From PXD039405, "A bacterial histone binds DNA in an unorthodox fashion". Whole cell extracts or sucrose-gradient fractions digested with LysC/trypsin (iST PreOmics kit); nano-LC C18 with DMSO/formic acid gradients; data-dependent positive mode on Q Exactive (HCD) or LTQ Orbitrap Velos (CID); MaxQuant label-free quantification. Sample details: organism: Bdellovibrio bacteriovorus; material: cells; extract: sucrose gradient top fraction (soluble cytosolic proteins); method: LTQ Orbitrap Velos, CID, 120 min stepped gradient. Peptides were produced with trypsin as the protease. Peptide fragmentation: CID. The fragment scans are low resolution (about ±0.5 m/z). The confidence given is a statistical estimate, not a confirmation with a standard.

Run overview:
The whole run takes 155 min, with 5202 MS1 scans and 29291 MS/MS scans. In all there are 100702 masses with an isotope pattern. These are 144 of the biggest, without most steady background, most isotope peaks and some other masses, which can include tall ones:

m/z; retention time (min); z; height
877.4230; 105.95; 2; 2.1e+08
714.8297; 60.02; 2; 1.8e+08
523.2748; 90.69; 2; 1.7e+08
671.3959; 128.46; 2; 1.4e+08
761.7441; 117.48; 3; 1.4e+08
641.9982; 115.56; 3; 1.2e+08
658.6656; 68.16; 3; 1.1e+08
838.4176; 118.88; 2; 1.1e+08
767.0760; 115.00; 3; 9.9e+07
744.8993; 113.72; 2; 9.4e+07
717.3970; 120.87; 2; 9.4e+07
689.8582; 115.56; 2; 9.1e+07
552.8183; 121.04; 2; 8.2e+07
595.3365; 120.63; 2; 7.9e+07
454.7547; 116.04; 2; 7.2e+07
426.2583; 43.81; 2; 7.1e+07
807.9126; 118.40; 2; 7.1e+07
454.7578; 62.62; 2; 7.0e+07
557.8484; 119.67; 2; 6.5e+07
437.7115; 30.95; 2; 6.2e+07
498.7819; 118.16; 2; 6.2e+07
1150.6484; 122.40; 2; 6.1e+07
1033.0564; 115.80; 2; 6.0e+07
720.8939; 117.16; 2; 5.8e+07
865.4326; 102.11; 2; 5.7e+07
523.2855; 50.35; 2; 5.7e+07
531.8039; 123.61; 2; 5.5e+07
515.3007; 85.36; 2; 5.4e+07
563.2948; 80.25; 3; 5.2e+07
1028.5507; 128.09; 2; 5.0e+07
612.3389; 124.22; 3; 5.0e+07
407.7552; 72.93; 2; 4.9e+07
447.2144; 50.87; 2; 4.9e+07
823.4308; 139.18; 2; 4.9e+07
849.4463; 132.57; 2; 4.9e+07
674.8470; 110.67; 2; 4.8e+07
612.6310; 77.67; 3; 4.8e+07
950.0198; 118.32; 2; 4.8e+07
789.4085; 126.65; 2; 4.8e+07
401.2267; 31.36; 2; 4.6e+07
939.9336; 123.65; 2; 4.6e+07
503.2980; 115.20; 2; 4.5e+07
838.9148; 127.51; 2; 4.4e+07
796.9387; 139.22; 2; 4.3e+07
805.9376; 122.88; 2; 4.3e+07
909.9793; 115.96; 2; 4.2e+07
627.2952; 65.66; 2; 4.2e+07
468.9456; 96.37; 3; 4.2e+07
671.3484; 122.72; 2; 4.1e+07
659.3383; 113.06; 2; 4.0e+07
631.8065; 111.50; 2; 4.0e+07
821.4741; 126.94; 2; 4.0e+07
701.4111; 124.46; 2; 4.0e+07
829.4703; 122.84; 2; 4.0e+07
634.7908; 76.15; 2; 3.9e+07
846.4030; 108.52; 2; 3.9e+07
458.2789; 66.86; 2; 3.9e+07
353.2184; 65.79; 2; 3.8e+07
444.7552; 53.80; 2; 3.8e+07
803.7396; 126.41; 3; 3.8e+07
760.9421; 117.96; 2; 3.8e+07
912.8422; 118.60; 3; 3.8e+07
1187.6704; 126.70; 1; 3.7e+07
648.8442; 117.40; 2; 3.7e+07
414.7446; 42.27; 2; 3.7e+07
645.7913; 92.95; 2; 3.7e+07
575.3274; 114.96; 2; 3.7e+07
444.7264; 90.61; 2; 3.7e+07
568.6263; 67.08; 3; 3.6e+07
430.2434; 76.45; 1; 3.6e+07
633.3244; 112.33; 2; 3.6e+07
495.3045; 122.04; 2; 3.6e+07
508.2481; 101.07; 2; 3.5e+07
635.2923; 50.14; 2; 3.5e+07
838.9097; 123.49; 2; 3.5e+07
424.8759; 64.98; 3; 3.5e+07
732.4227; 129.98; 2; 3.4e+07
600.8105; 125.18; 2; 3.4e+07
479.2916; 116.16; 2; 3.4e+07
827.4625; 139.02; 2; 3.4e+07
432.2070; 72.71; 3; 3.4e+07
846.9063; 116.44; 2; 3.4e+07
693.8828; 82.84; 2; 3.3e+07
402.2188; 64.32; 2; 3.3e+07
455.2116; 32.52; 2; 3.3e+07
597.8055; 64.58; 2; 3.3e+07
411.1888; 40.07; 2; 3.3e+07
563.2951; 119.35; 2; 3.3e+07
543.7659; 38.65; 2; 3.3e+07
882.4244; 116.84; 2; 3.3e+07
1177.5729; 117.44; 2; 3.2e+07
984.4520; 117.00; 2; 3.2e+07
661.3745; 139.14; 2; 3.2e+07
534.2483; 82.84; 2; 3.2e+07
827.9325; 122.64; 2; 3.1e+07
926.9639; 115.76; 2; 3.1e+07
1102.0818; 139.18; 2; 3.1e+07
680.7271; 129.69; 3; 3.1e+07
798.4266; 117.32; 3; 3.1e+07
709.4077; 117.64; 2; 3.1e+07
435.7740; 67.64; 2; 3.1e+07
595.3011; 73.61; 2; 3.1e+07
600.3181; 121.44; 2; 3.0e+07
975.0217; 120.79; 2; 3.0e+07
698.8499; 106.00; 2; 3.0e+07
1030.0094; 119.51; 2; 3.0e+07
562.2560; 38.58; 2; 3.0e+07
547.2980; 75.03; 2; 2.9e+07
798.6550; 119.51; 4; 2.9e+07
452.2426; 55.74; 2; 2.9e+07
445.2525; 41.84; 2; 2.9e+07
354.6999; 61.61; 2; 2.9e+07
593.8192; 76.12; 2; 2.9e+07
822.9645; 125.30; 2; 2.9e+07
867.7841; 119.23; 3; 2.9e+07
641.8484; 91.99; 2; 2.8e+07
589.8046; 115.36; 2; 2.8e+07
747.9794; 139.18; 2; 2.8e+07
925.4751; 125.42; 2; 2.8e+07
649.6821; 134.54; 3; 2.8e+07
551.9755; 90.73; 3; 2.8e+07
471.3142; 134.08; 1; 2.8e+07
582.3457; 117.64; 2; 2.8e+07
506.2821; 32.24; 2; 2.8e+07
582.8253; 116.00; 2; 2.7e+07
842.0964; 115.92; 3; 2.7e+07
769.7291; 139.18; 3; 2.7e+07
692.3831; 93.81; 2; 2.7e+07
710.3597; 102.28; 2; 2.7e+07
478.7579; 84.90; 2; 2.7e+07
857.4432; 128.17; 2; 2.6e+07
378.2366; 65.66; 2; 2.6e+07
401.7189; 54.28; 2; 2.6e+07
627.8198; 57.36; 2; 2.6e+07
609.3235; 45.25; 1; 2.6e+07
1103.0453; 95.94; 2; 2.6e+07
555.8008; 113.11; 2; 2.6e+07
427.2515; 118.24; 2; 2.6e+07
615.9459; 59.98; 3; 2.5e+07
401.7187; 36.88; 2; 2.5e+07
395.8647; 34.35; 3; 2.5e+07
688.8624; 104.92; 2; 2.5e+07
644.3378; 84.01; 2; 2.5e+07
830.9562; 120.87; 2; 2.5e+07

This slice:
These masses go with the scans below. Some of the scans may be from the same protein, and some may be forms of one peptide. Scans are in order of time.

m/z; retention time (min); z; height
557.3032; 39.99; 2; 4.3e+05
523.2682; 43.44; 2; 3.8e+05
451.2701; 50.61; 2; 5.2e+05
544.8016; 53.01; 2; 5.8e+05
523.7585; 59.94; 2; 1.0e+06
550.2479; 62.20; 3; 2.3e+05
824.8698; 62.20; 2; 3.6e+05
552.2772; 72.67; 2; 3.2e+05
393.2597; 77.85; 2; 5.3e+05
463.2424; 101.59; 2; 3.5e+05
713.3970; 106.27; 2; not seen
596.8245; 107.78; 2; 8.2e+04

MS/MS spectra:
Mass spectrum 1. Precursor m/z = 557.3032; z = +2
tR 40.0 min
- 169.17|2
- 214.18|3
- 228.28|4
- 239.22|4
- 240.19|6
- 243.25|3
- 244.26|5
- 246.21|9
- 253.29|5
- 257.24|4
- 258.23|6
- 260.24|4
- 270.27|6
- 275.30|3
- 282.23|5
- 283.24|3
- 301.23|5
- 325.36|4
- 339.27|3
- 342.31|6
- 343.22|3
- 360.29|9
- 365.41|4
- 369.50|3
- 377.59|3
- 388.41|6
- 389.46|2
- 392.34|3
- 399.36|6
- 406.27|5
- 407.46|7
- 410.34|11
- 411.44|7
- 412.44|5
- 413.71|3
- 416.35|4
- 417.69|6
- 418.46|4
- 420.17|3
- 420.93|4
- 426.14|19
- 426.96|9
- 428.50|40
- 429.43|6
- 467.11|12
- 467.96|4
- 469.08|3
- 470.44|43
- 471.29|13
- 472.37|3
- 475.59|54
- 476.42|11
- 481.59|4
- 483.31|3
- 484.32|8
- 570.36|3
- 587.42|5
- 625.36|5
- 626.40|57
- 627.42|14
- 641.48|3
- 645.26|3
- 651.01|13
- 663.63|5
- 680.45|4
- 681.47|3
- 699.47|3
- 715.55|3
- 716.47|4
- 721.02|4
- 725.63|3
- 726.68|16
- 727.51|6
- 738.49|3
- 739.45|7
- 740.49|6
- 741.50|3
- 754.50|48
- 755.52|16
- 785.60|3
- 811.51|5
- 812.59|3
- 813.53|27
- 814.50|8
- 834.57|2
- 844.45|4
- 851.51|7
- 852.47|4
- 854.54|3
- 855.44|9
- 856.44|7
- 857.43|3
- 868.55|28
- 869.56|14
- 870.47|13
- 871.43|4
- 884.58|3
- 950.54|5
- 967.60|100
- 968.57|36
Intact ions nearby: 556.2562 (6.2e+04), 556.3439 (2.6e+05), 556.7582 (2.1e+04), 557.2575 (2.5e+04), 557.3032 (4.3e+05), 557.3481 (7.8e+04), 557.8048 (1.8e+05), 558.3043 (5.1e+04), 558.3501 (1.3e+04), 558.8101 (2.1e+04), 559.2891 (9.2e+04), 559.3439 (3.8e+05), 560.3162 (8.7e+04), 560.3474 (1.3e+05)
Match: LREQVQNVQ (0.99)
Protein: YicC family protein (Bd1567, Q6MMQ8)
Peak assignments:
- y2, 246.21
- b2-17, 253.29
- b2, 270.27
- y3, 360.29
- b3, 399.36
- y5-17, 570.36
- y5, 587.42
- b5, 626.40
- b5 iso1, 627.42
- b6, 754.50
- b6 iso1, 755.52
- y7, 844.45
- b7-17, 851.51
- b7-17 iso1, 852.47
- b7, 868.55
- b7 iso1, 869.56
- b8-17, 950.54
- b8, 967.60
- b8 iso1, 968.57

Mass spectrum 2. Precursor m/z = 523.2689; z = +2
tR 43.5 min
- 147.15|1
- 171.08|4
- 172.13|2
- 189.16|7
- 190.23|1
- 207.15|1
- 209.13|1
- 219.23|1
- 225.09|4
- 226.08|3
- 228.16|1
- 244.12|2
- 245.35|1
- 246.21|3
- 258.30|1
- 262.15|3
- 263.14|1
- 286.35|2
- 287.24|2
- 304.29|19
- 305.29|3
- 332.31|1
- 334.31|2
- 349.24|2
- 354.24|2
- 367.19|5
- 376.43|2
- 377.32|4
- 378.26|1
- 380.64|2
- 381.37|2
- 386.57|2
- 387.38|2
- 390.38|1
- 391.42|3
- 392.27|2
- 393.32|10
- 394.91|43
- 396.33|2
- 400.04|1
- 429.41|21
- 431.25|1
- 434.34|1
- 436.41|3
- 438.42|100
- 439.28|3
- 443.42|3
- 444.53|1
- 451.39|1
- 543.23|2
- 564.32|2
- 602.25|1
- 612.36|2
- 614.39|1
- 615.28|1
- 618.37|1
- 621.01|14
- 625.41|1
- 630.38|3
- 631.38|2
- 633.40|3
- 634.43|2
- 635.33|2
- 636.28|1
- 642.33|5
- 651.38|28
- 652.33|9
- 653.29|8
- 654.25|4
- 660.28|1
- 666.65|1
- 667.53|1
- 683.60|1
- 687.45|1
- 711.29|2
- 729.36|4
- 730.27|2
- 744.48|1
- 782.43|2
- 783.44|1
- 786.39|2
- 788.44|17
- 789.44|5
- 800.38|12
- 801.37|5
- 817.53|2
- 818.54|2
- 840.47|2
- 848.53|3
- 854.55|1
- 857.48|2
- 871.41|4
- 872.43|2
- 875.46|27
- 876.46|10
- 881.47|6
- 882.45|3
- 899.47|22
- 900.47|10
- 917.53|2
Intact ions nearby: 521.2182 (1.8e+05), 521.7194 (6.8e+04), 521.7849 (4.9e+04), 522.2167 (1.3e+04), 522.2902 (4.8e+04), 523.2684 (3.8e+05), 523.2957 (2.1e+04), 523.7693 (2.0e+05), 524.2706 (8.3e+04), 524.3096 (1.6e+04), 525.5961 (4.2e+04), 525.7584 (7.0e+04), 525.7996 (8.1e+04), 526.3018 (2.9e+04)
Match: GLSHEEFVK (0.99)
Protein: Ribonuclease P protein component (rnpA, Q6MGL2)
Peak assignments:
- b2, 171.08
- y2, 246.21
- b4-18, 377.32
- b4-18 iso1, 378.26
- y3, 393.32
- y6(2+), 394.91
- y7-18(2+), 429.41
- y7(2+), 438.42
- y5-18, 633.40
- y5, 651.38
- y5 iso1, 652.33
- b7-18, 782.43
- b7-18 iso1, 783.44
- y6, 788.44
- y6 iso1, 789.44
- b7, 800.38
- b7 iso1, 801.37
- y7-18, 857.48
- y7, 875.46
- y7 iso1, 876.46
- b8-18, 881.47
- b8-18 iso1, 882.45
- b8, 899.47
- b8 iso1, 900.47

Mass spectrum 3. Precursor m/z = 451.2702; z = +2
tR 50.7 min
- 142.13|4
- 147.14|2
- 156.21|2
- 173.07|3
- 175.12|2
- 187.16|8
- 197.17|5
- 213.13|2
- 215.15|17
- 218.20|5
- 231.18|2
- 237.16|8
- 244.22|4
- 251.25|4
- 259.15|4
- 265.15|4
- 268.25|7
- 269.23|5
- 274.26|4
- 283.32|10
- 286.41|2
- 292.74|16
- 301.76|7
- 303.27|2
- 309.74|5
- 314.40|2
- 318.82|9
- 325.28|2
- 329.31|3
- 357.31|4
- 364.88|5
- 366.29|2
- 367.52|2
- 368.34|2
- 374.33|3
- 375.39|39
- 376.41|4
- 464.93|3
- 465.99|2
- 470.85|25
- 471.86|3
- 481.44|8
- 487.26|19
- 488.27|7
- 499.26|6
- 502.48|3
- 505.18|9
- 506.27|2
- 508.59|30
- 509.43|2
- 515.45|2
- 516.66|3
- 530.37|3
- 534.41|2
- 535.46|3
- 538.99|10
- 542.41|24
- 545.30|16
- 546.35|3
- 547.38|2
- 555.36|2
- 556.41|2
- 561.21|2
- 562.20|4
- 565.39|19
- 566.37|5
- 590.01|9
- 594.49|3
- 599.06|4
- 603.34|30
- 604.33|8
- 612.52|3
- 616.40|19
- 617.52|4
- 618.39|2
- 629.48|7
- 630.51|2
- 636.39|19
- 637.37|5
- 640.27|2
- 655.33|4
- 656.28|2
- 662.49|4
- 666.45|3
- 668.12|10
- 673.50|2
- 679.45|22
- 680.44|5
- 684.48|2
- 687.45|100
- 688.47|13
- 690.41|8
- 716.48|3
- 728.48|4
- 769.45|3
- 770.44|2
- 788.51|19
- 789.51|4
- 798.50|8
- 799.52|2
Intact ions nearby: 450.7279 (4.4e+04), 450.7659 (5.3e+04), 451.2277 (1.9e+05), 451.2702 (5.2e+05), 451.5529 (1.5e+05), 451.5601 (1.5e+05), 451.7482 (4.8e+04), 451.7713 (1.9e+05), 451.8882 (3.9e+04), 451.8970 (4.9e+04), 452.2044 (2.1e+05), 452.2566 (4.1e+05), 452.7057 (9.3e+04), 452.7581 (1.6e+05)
Match: ITAAVVEAK (0.99)
Protein: YicC family protein (Bd1567, Q6MMQ8)
Peak assignments:
- y1, 147.14
- a2, 187.16
- b2-18, 197.17
- b2, 215.15
- y2, 218.20
- b3-18, 268.25
- b4, 357.31
- y5, 545.30
- y5 iso1, 546.35
- b6, 555.36
- y6, 616.40
- y6 iso1, 617.52
- b7-18, 666.45
- b7, 684.48
- y7, 687.45
- y7 iso1, 688.47
- y8, 788.51
- y8 iso1, 789.51

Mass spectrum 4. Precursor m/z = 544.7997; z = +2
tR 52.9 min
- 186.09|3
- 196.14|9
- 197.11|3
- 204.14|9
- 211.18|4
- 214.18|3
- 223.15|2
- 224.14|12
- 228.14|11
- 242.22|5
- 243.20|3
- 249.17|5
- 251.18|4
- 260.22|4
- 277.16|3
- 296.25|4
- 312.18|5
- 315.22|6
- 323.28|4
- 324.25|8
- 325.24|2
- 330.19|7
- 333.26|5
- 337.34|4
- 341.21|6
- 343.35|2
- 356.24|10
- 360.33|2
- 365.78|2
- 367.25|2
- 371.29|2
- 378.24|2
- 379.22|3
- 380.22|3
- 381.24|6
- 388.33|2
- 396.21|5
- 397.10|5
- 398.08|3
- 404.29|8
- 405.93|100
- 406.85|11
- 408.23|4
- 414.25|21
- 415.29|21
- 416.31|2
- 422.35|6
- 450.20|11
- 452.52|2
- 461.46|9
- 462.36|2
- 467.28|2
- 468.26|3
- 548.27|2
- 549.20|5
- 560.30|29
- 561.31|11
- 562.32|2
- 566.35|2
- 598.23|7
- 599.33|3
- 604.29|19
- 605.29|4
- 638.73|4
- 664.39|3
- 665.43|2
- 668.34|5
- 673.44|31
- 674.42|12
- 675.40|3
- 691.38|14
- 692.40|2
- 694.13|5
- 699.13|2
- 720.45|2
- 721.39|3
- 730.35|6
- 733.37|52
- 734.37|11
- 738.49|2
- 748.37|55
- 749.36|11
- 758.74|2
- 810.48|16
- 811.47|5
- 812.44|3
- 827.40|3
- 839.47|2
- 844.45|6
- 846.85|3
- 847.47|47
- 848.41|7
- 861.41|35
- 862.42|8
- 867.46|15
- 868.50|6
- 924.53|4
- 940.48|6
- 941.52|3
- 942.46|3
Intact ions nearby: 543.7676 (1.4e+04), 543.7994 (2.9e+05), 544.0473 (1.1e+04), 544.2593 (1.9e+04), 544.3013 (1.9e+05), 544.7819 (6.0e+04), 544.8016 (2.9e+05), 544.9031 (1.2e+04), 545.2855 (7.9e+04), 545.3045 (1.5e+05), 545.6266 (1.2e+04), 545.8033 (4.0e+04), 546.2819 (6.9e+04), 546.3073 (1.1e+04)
Match: QLVGSVTAEGK (0.99)
Protein: YicC family protein (Bd1567, Q6MMQ8)
Peak assignments:
- y2-18, 186.09
- y2, 204.14
- a2, 214.18
- b2-18, 224.14
- b2, 242.22
- y3-18, 315.22
- b3-18, 323.28
- b3-17, 324.25
- y3, 333.26
- b3, 341.21
- b4-18, 380.22
- b4-17, 381.24
- y4, 404.29
- b5-18, 467.28
- b5-17, 468.26
- b6-18, 566.35
- y6, 604.29
- y6 iso1, 605.29
- b7-17, 668.34
- y7, 691.38
- y7 iso1, 692.40
- y8-18, 730.35
- b8-18, 738.49
- y8, 748.37
- y8 iso1, 749.36
- y9, 847.47
- y9 iso1, 848.41
- b9-18, 867.46
- b10-18, 924.53

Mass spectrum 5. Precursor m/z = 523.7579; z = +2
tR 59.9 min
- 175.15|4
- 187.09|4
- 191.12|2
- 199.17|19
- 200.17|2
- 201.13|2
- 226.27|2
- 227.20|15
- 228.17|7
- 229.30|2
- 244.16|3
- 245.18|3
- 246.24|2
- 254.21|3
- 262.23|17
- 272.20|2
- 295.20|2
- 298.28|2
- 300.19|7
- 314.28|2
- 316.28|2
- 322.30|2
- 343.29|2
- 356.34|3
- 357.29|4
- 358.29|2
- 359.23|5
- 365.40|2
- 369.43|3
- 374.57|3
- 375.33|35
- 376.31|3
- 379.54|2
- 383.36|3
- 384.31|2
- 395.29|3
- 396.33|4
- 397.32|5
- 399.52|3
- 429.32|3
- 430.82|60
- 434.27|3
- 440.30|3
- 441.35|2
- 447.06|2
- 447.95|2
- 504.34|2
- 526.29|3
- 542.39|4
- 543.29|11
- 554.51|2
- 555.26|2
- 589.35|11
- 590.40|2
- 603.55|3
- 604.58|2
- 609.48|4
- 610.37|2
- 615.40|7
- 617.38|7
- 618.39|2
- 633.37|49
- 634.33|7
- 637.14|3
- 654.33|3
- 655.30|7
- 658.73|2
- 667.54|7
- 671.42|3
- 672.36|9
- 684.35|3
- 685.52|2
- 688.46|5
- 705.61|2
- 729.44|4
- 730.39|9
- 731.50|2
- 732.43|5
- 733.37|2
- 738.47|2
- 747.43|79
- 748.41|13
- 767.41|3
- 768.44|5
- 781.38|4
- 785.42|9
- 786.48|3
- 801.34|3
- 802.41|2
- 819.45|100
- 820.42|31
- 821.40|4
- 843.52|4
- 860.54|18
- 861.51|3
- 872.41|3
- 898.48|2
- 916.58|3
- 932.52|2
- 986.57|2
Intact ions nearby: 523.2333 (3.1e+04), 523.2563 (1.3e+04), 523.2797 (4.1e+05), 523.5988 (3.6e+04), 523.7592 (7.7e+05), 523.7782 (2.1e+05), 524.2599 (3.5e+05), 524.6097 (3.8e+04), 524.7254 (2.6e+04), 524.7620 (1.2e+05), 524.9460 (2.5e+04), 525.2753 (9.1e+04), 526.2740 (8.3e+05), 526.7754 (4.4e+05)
Match: ADINEELSR (0.99)
Protein: YicC family protein (Bd1567, Q6MMQ8)
Peak assignments:
- y1, 175.15
- b2, 187.09
- y2-17, 245.18
- y2, 262.23
- b3, 300.19
- y3-18, 357.29
- y3, 375.33
- y3 iso1, 376.31
- b4-18, 396.33
- b4-17, 397.32
- y7(2+), 430.82
- y4, 504.34
- b5-17, 526.29
- b5, 543.29
- y5-18, 615.40
- y5, 633.37
- y5 iso1, 634.33
- b6-18, 654.33
- b6-17, 655.30
- b6, 672.36
- y6-18, 729.44
- y6-17, 730.39
- y6-17 iso1, 731.50
- y6, 747.43
- y6 iso1, 748.41
- b7-18, 767.41
- b7-17, 768.44
- b7, 785.42
- b7 iso1, 786.48
- y7-17, 843.52
- y7, 860.54
- y7 iso1, 861.51
- b8, 872.41

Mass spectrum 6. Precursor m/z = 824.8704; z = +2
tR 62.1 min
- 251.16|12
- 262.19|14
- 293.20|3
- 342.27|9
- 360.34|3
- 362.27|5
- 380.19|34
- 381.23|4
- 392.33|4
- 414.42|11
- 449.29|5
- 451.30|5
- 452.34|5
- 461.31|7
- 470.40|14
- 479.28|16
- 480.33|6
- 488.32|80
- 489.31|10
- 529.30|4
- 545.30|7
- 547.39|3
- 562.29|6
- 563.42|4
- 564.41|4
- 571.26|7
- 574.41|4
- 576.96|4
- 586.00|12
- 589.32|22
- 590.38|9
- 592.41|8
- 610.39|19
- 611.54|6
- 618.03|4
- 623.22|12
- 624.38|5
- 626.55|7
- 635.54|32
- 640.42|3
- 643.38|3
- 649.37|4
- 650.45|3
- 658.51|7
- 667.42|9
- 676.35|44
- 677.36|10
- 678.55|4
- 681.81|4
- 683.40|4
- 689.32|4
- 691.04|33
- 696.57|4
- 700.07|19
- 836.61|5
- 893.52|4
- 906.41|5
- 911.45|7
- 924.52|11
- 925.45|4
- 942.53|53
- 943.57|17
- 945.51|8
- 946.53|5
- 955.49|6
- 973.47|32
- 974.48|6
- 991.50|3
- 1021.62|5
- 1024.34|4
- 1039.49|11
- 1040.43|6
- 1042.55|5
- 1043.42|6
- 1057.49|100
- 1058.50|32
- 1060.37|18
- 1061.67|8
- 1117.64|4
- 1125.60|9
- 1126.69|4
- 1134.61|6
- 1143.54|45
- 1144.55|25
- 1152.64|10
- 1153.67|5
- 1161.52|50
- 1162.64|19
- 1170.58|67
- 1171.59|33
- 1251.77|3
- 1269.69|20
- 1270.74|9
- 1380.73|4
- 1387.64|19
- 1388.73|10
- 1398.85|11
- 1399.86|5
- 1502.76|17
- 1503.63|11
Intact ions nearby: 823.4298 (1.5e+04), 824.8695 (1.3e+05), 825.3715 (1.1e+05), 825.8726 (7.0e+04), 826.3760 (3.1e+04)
Match: SYEVLDEHSTPEDK (0.99)
Protein: Putative methyltransferases (Bd3107, Q6MIP4)
Peak assignments:
- b2, 251.16
- y2, 262.19
- b3-18, 362.27
- b3, 380.19
- b3 iso1, 381.23
- a4, 451.30
- b4-18, 461.31
- b4, 479.28
- b4 iso1, 480.33
- y4, 488.32
- y4 iso1, 489.31
- y9(2+), 529.30
- y5-18, 571.26
- b5-18, 574.41
- y10(2+), 586.00
- y5, 589.32
- y5 iso1, 590.38
- b5, 592.41
- y11(2+), 635.54
- y6, 676.35
- y6 iso1, 677.36
- b6-18, 689.32
- y12-18(2+), 691.04
- y12(2+), 700.07
- y8-18, 924.52
- y8, 942.53
- y8 iso1, 943.57
- a8, 945.51
- b8-18, 955.49
- b8, 973.47
- b8 iso1, 974.48
- y9-18, 1039.49
- b9-18, 1042.55
- y9, 1057.49
- y9 iso1, 1058.50
- b9, 1060.37
- b10-18, 1143.54
- b10-18 iso1, 1144.55
- y10-18, 1152.64
- y10-18 iso1, 1153.67
- b10, 1161.52
- b10 iso1, 1162.64
- y10, 1170.58
- y10 iso1, 1171.59
- y11, 1269.69
- y11 iso1, 1270.74
- y12-18, 1380.73
- b12, 1387.64
- b12 iso1, 1388.73
- y12, 1398.85
- y12 iso1, 1399.86
- b13, 1502.76
- b13 iso1, 1503.63

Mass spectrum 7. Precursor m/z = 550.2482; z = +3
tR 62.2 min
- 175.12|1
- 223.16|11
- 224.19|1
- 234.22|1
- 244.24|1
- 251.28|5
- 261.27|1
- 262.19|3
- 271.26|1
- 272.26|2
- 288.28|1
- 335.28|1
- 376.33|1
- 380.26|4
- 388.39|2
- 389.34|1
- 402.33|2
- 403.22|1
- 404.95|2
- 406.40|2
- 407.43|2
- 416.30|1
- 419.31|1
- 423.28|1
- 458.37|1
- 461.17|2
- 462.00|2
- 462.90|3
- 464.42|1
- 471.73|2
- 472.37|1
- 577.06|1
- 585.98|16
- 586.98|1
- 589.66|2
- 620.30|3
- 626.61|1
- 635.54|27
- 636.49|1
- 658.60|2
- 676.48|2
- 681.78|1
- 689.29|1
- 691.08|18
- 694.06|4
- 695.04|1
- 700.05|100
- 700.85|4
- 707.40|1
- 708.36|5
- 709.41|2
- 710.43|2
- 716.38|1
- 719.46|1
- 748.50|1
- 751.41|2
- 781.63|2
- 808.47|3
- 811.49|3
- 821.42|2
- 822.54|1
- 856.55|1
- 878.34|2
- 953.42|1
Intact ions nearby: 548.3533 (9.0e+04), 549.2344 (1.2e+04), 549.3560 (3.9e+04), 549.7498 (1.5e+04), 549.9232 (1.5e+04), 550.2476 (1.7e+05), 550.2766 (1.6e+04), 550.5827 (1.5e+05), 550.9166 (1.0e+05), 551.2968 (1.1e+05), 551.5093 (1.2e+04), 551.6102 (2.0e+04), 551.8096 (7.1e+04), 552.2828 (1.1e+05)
The same neutral mass as scan 6, at another charge and at about the same time. The peaks in common include scan 6's b2, b3, y2, y10(2+), y11(2+) and y12(2+).
Match: SYEVLDEHSTPEDK (0.99)
Protein: Putative methyltransferases (Bd3107, Q6MIP4)
Peak assignments:
- a2, 223.16
- b2, 251.28
- y2, 262.19
- b3, 380.26
- y8-18(2+), 462.90
- y8(2+), 471.73
- y10(2+), 585.98
- y11(2+), 635.54
- y12-18(2+), 691.08
- y12(2+), 700.05
- y13(2+), 781.63

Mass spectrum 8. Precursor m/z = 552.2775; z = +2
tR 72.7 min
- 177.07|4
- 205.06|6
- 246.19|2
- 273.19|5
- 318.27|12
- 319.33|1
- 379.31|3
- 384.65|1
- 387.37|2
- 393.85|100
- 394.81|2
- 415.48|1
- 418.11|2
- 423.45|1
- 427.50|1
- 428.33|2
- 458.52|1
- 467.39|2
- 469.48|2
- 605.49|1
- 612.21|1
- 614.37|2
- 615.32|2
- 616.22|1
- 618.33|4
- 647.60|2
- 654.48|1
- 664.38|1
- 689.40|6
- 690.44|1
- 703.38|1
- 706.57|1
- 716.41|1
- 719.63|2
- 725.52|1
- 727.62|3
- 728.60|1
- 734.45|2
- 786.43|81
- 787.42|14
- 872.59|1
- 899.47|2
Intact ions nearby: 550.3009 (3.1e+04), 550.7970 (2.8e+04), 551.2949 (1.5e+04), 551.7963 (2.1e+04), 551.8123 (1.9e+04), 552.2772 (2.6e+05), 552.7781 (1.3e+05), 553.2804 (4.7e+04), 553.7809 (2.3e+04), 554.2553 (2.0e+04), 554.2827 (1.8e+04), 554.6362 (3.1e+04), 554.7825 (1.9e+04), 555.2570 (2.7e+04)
Match: GFLPAENEAR (0.99)
Protein: Putative methyltransferases (Bd3107, Q6MIP4)
Peak assignments:
- a2, 177.07
- b2, 205.06
- y2, 246.19
- b3, 318.27
- a4, 387.37
- y7(2+), 393.85
- y5, 618.33
- y6, 689.40
- y6 iso1, 690.44
- y7, 786.43
- y7 iso1, 787.42
- y8, 899.47

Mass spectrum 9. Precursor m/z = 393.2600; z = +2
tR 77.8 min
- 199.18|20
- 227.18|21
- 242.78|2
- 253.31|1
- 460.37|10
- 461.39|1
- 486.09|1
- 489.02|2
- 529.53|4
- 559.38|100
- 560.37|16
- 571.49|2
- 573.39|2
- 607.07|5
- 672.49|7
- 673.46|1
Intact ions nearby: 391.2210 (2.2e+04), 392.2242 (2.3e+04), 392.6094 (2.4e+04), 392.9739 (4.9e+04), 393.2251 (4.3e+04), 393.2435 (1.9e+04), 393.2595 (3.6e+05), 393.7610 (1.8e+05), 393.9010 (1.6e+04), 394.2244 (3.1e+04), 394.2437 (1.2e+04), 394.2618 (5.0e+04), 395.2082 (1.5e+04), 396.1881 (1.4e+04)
Match: LLVALEK (0.80)
Protein: YicC family protein (Bd1567, Q6MMQ8), if the peptide is right
Peak assignments:
- a2, 199.18
- b2, 227.18
- y4, 460.37
- y4 iso1, 461.39
- y5, 559.38
- y5 iso1, 560.37
- y6, 672.49
- y6 iso1, 673.46

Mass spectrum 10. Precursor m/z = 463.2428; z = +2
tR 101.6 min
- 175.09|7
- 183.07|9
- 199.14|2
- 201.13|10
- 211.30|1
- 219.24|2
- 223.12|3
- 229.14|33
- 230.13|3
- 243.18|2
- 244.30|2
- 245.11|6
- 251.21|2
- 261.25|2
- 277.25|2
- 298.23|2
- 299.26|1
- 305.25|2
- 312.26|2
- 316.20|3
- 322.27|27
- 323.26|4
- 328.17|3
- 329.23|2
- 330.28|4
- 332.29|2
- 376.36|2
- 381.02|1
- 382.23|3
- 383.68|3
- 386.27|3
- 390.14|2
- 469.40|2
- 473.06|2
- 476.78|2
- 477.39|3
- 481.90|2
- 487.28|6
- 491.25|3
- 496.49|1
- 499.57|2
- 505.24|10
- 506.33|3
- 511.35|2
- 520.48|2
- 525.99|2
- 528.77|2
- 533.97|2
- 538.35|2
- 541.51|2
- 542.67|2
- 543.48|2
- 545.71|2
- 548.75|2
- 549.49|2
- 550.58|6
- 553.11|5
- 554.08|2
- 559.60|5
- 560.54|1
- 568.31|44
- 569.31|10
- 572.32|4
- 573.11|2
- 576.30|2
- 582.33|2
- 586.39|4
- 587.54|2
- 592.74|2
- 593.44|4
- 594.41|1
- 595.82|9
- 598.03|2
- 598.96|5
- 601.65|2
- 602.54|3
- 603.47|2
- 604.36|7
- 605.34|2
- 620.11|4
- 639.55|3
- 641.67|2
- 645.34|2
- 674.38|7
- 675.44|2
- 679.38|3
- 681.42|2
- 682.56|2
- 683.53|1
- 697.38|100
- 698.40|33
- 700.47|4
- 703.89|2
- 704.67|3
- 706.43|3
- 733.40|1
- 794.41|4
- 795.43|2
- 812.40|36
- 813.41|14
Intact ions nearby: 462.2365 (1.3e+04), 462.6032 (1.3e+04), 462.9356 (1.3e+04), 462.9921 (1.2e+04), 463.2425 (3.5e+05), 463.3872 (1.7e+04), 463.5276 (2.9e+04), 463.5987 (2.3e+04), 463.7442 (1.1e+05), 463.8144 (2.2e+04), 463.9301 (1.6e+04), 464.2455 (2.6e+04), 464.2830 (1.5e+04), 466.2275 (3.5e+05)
Match: IDEFVFR (0.90) / LDEFVFR (0.10)
Leucine and isoleucine cannot be told apart here.
Protein: Putative methyltransferases (Bd3107, Q6MIP4)
Peak assignments for the leading candidate:
- y1, 175.09
- a2, 201.13
- b2, 229.14
- y2, 322.27
- b4-18, 487.28
- b4, 505.24
- b4 iso1, 506.33
- y4, 568.31
- y4 iso1, 569.31
- b5-18, 586.39
- b5, 604.36
- b5 iso1, 605.34
- y5-18, 679.38
- y5, 697.38
- y5 iso1, 698.40
- y6-18, 794.41
- y6, 812.40
- y6 iso1, 813.41

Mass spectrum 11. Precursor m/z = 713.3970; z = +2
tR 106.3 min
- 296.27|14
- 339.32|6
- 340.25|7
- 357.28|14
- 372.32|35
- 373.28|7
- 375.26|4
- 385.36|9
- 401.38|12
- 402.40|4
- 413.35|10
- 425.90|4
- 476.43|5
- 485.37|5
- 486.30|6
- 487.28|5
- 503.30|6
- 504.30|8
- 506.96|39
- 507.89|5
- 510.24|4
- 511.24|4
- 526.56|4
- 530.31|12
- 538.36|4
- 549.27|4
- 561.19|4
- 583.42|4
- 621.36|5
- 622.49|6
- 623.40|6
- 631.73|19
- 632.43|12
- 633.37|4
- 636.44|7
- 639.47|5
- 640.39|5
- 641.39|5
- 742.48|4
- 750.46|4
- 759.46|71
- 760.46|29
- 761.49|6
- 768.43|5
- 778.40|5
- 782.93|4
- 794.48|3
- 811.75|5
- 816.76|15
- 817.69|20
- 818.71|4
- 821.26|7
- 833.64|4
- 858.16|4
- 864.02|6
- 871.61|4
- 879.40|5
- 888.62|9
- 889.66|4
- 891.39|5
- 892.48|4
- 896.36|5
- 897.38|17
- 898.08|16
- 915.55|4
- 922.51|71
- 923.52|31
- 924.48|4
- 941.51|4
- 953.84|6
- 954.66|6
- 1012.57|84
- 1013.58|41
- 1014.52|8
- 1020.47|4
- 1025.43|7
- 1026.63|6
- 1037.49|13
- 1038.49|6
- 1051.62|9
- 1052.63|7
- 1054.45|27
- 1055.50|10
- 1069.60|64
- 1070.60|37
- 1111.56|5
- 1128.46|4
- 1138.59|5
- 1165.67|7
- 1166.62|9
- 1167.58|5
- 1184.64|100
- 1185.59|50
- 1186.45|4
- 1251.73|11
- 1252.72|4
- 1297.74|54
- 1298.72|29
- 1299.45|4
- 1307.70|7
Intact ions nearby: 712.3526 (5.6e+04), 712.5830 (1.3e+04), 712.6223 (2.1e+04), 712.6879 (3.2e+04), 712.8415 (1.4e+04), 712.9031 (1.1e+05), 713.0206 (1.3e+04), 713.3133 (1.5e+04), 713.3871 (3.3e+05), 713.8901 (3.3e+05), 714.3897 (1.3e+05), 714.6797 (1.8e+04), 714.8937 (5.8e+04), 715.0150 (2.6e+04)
Match: KLDFYTQELLR (0.90)
Protein: YicC family protein (Bd1567, Q6MMQ8)
Peak assignments:
- b3-18, 339.32
- b3-17, 340.25
- b3, 357.28
- y3, 401.38
- y3 iso1, 402.40
- b4-18, 486.30
- b4, 504.30
- y4, 530.31
- y6-17, 742.48
- b6-18, 750.46
- y6, 759.46
- y6 iso1, 760.46
- b6, 768.43
- b7-17, 879.40
- y7, 922.51
- y7 iso1, 923.52
- b8, 1025.43
- y8-18, 1051.62
- y8, 1069.60
- y8 iso1, 1070.60
- b9, 1138.59
- y9-18, 1166.62
- y9, 1184.64
- y9 iso1, 1185.59
- b10, 1251.73
- b10 iso1, 1252.72
- y10, 1297.74
- y10 iso1, 1298.72

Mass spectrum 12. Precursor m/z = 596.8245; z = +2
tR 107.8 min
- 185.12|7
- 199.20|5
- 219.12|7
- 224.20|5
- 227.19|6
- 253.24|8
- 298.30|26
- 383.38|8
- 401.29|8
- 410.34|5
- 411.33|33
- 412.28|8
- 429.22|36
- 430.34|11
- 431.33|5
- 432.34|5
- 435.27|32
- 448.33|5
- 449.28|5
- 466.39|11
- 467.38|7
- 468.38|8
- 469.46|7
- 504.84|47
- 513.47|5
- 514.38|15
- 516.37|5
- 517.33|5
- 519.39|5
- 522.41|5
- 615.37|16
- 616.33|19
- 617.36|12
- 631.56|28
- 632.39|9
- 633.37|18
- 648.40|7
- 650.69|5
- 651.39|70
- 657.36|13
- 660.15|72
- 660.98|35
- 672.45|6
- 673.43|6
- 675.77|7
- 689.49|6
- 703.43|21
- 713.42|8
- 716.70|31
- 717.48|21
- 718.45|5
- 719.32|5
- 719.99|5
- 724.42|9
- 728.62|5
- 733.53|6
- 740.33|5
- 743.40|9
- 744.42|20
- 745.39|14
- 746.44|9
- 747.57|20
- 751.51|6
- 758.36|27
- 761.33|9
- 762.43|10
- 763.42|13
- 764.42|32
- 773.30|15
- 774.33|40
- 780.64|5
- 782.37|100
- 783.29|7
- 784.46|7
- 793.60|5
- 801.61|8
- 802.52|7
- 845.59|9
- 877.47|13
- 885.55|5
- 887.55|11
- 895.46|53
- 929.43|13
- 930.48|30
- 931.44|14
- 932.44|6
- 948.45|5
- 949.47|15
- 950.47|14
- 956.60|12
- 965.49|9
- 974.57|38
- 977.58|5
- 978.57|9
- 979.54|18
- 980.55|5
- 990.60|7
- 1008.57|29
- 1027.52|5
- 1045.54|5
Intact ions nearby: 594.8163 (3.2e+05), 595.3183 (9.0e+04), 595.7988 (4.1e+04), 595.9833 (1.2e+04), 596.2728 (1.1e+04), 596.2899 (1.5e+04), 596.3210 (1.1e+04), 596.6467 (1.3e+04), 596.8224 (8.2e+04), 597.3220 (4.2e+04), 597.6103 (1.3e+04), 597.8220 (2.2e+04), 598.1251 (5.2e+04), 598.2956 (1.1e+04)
Match: AIILMDTPYR (0.90) / AIIIMDTPYR (0.10)
Leucine and isoleucine cannot be told apart here.
Protein: Putative methyltransferases (Bd3107, Q6MIP4)
Peak assignments for the leading candidate:
- b2, 185.12
- b3, 298.30
- a4, 383.38
- b4, 411.33
- b4 iso1, 412.28
- y3, 435.27
- y7(2+), 448.33
- y8(2+), 504.84
- a5, 514.38
- y5-18, 633.37
- y5, 651.39
- b6, 657.36
- b7, 758.36
- y6, 782.37
- y6 iso1, 783.29
- y7-18, 877.47
- y7, 895.46
- y8, 1008.57

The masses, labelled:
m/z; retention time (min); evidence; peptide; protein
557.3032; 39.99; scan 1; LREQVQNVQ; YicC family protein (Q6MMQ8)
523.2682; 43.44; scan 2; GLSHEEFVK; rnpA
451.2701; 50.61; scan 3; ITAAVVEAK; YicC family protein (Q6MMQ8)
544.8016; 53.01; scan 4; QLVGSVTAEGK; YicC family protein (Q6MMQ8)
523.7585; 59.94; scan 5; ADINEELSR; YicC family protein (Q6MMQ8)
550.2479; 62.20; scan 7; SYEVLDEHSTPEDK; Putative methyltransferases (Q6MIP4)
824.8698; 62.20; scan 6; SYEVLDEHSTPEDK; Putative methyltransferases (Q6MIP4)
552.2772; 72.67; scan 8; GFLPAENEAR; Putative methyltransferases (Q6MIP4)
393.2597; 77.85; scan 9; LLVALEK (uncertain); YicC family protein (Q6MMQ8), if the peptide is right
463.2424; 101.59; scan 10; IDEFVFR; Putative methyltransferases (Q6MIP4)
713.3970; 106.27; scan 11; KLDFYTQELLR; YicC family protein (Q6MMQ8)
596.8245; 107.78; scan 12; AIILMDTPYR; Putative methyltransferases (Q6MIP4)

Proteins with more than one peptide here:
- Scans 1, 3, 4, 5 and 11: 5 peptides of YicC family protein (Bd1567, Q6MMQ8). These scans cover residues 217-225, 235-256, 270-278 and 284-292 of its 292 residues. Scan 9 may belong here too.
- Scans 6, 7, 8, 10 and 12: 4 peptides of Putative methyltransferases (Bd3107, Q6MIP4). These scans cover residues 50-63, 124-140 and 153-162 of its 218 residues.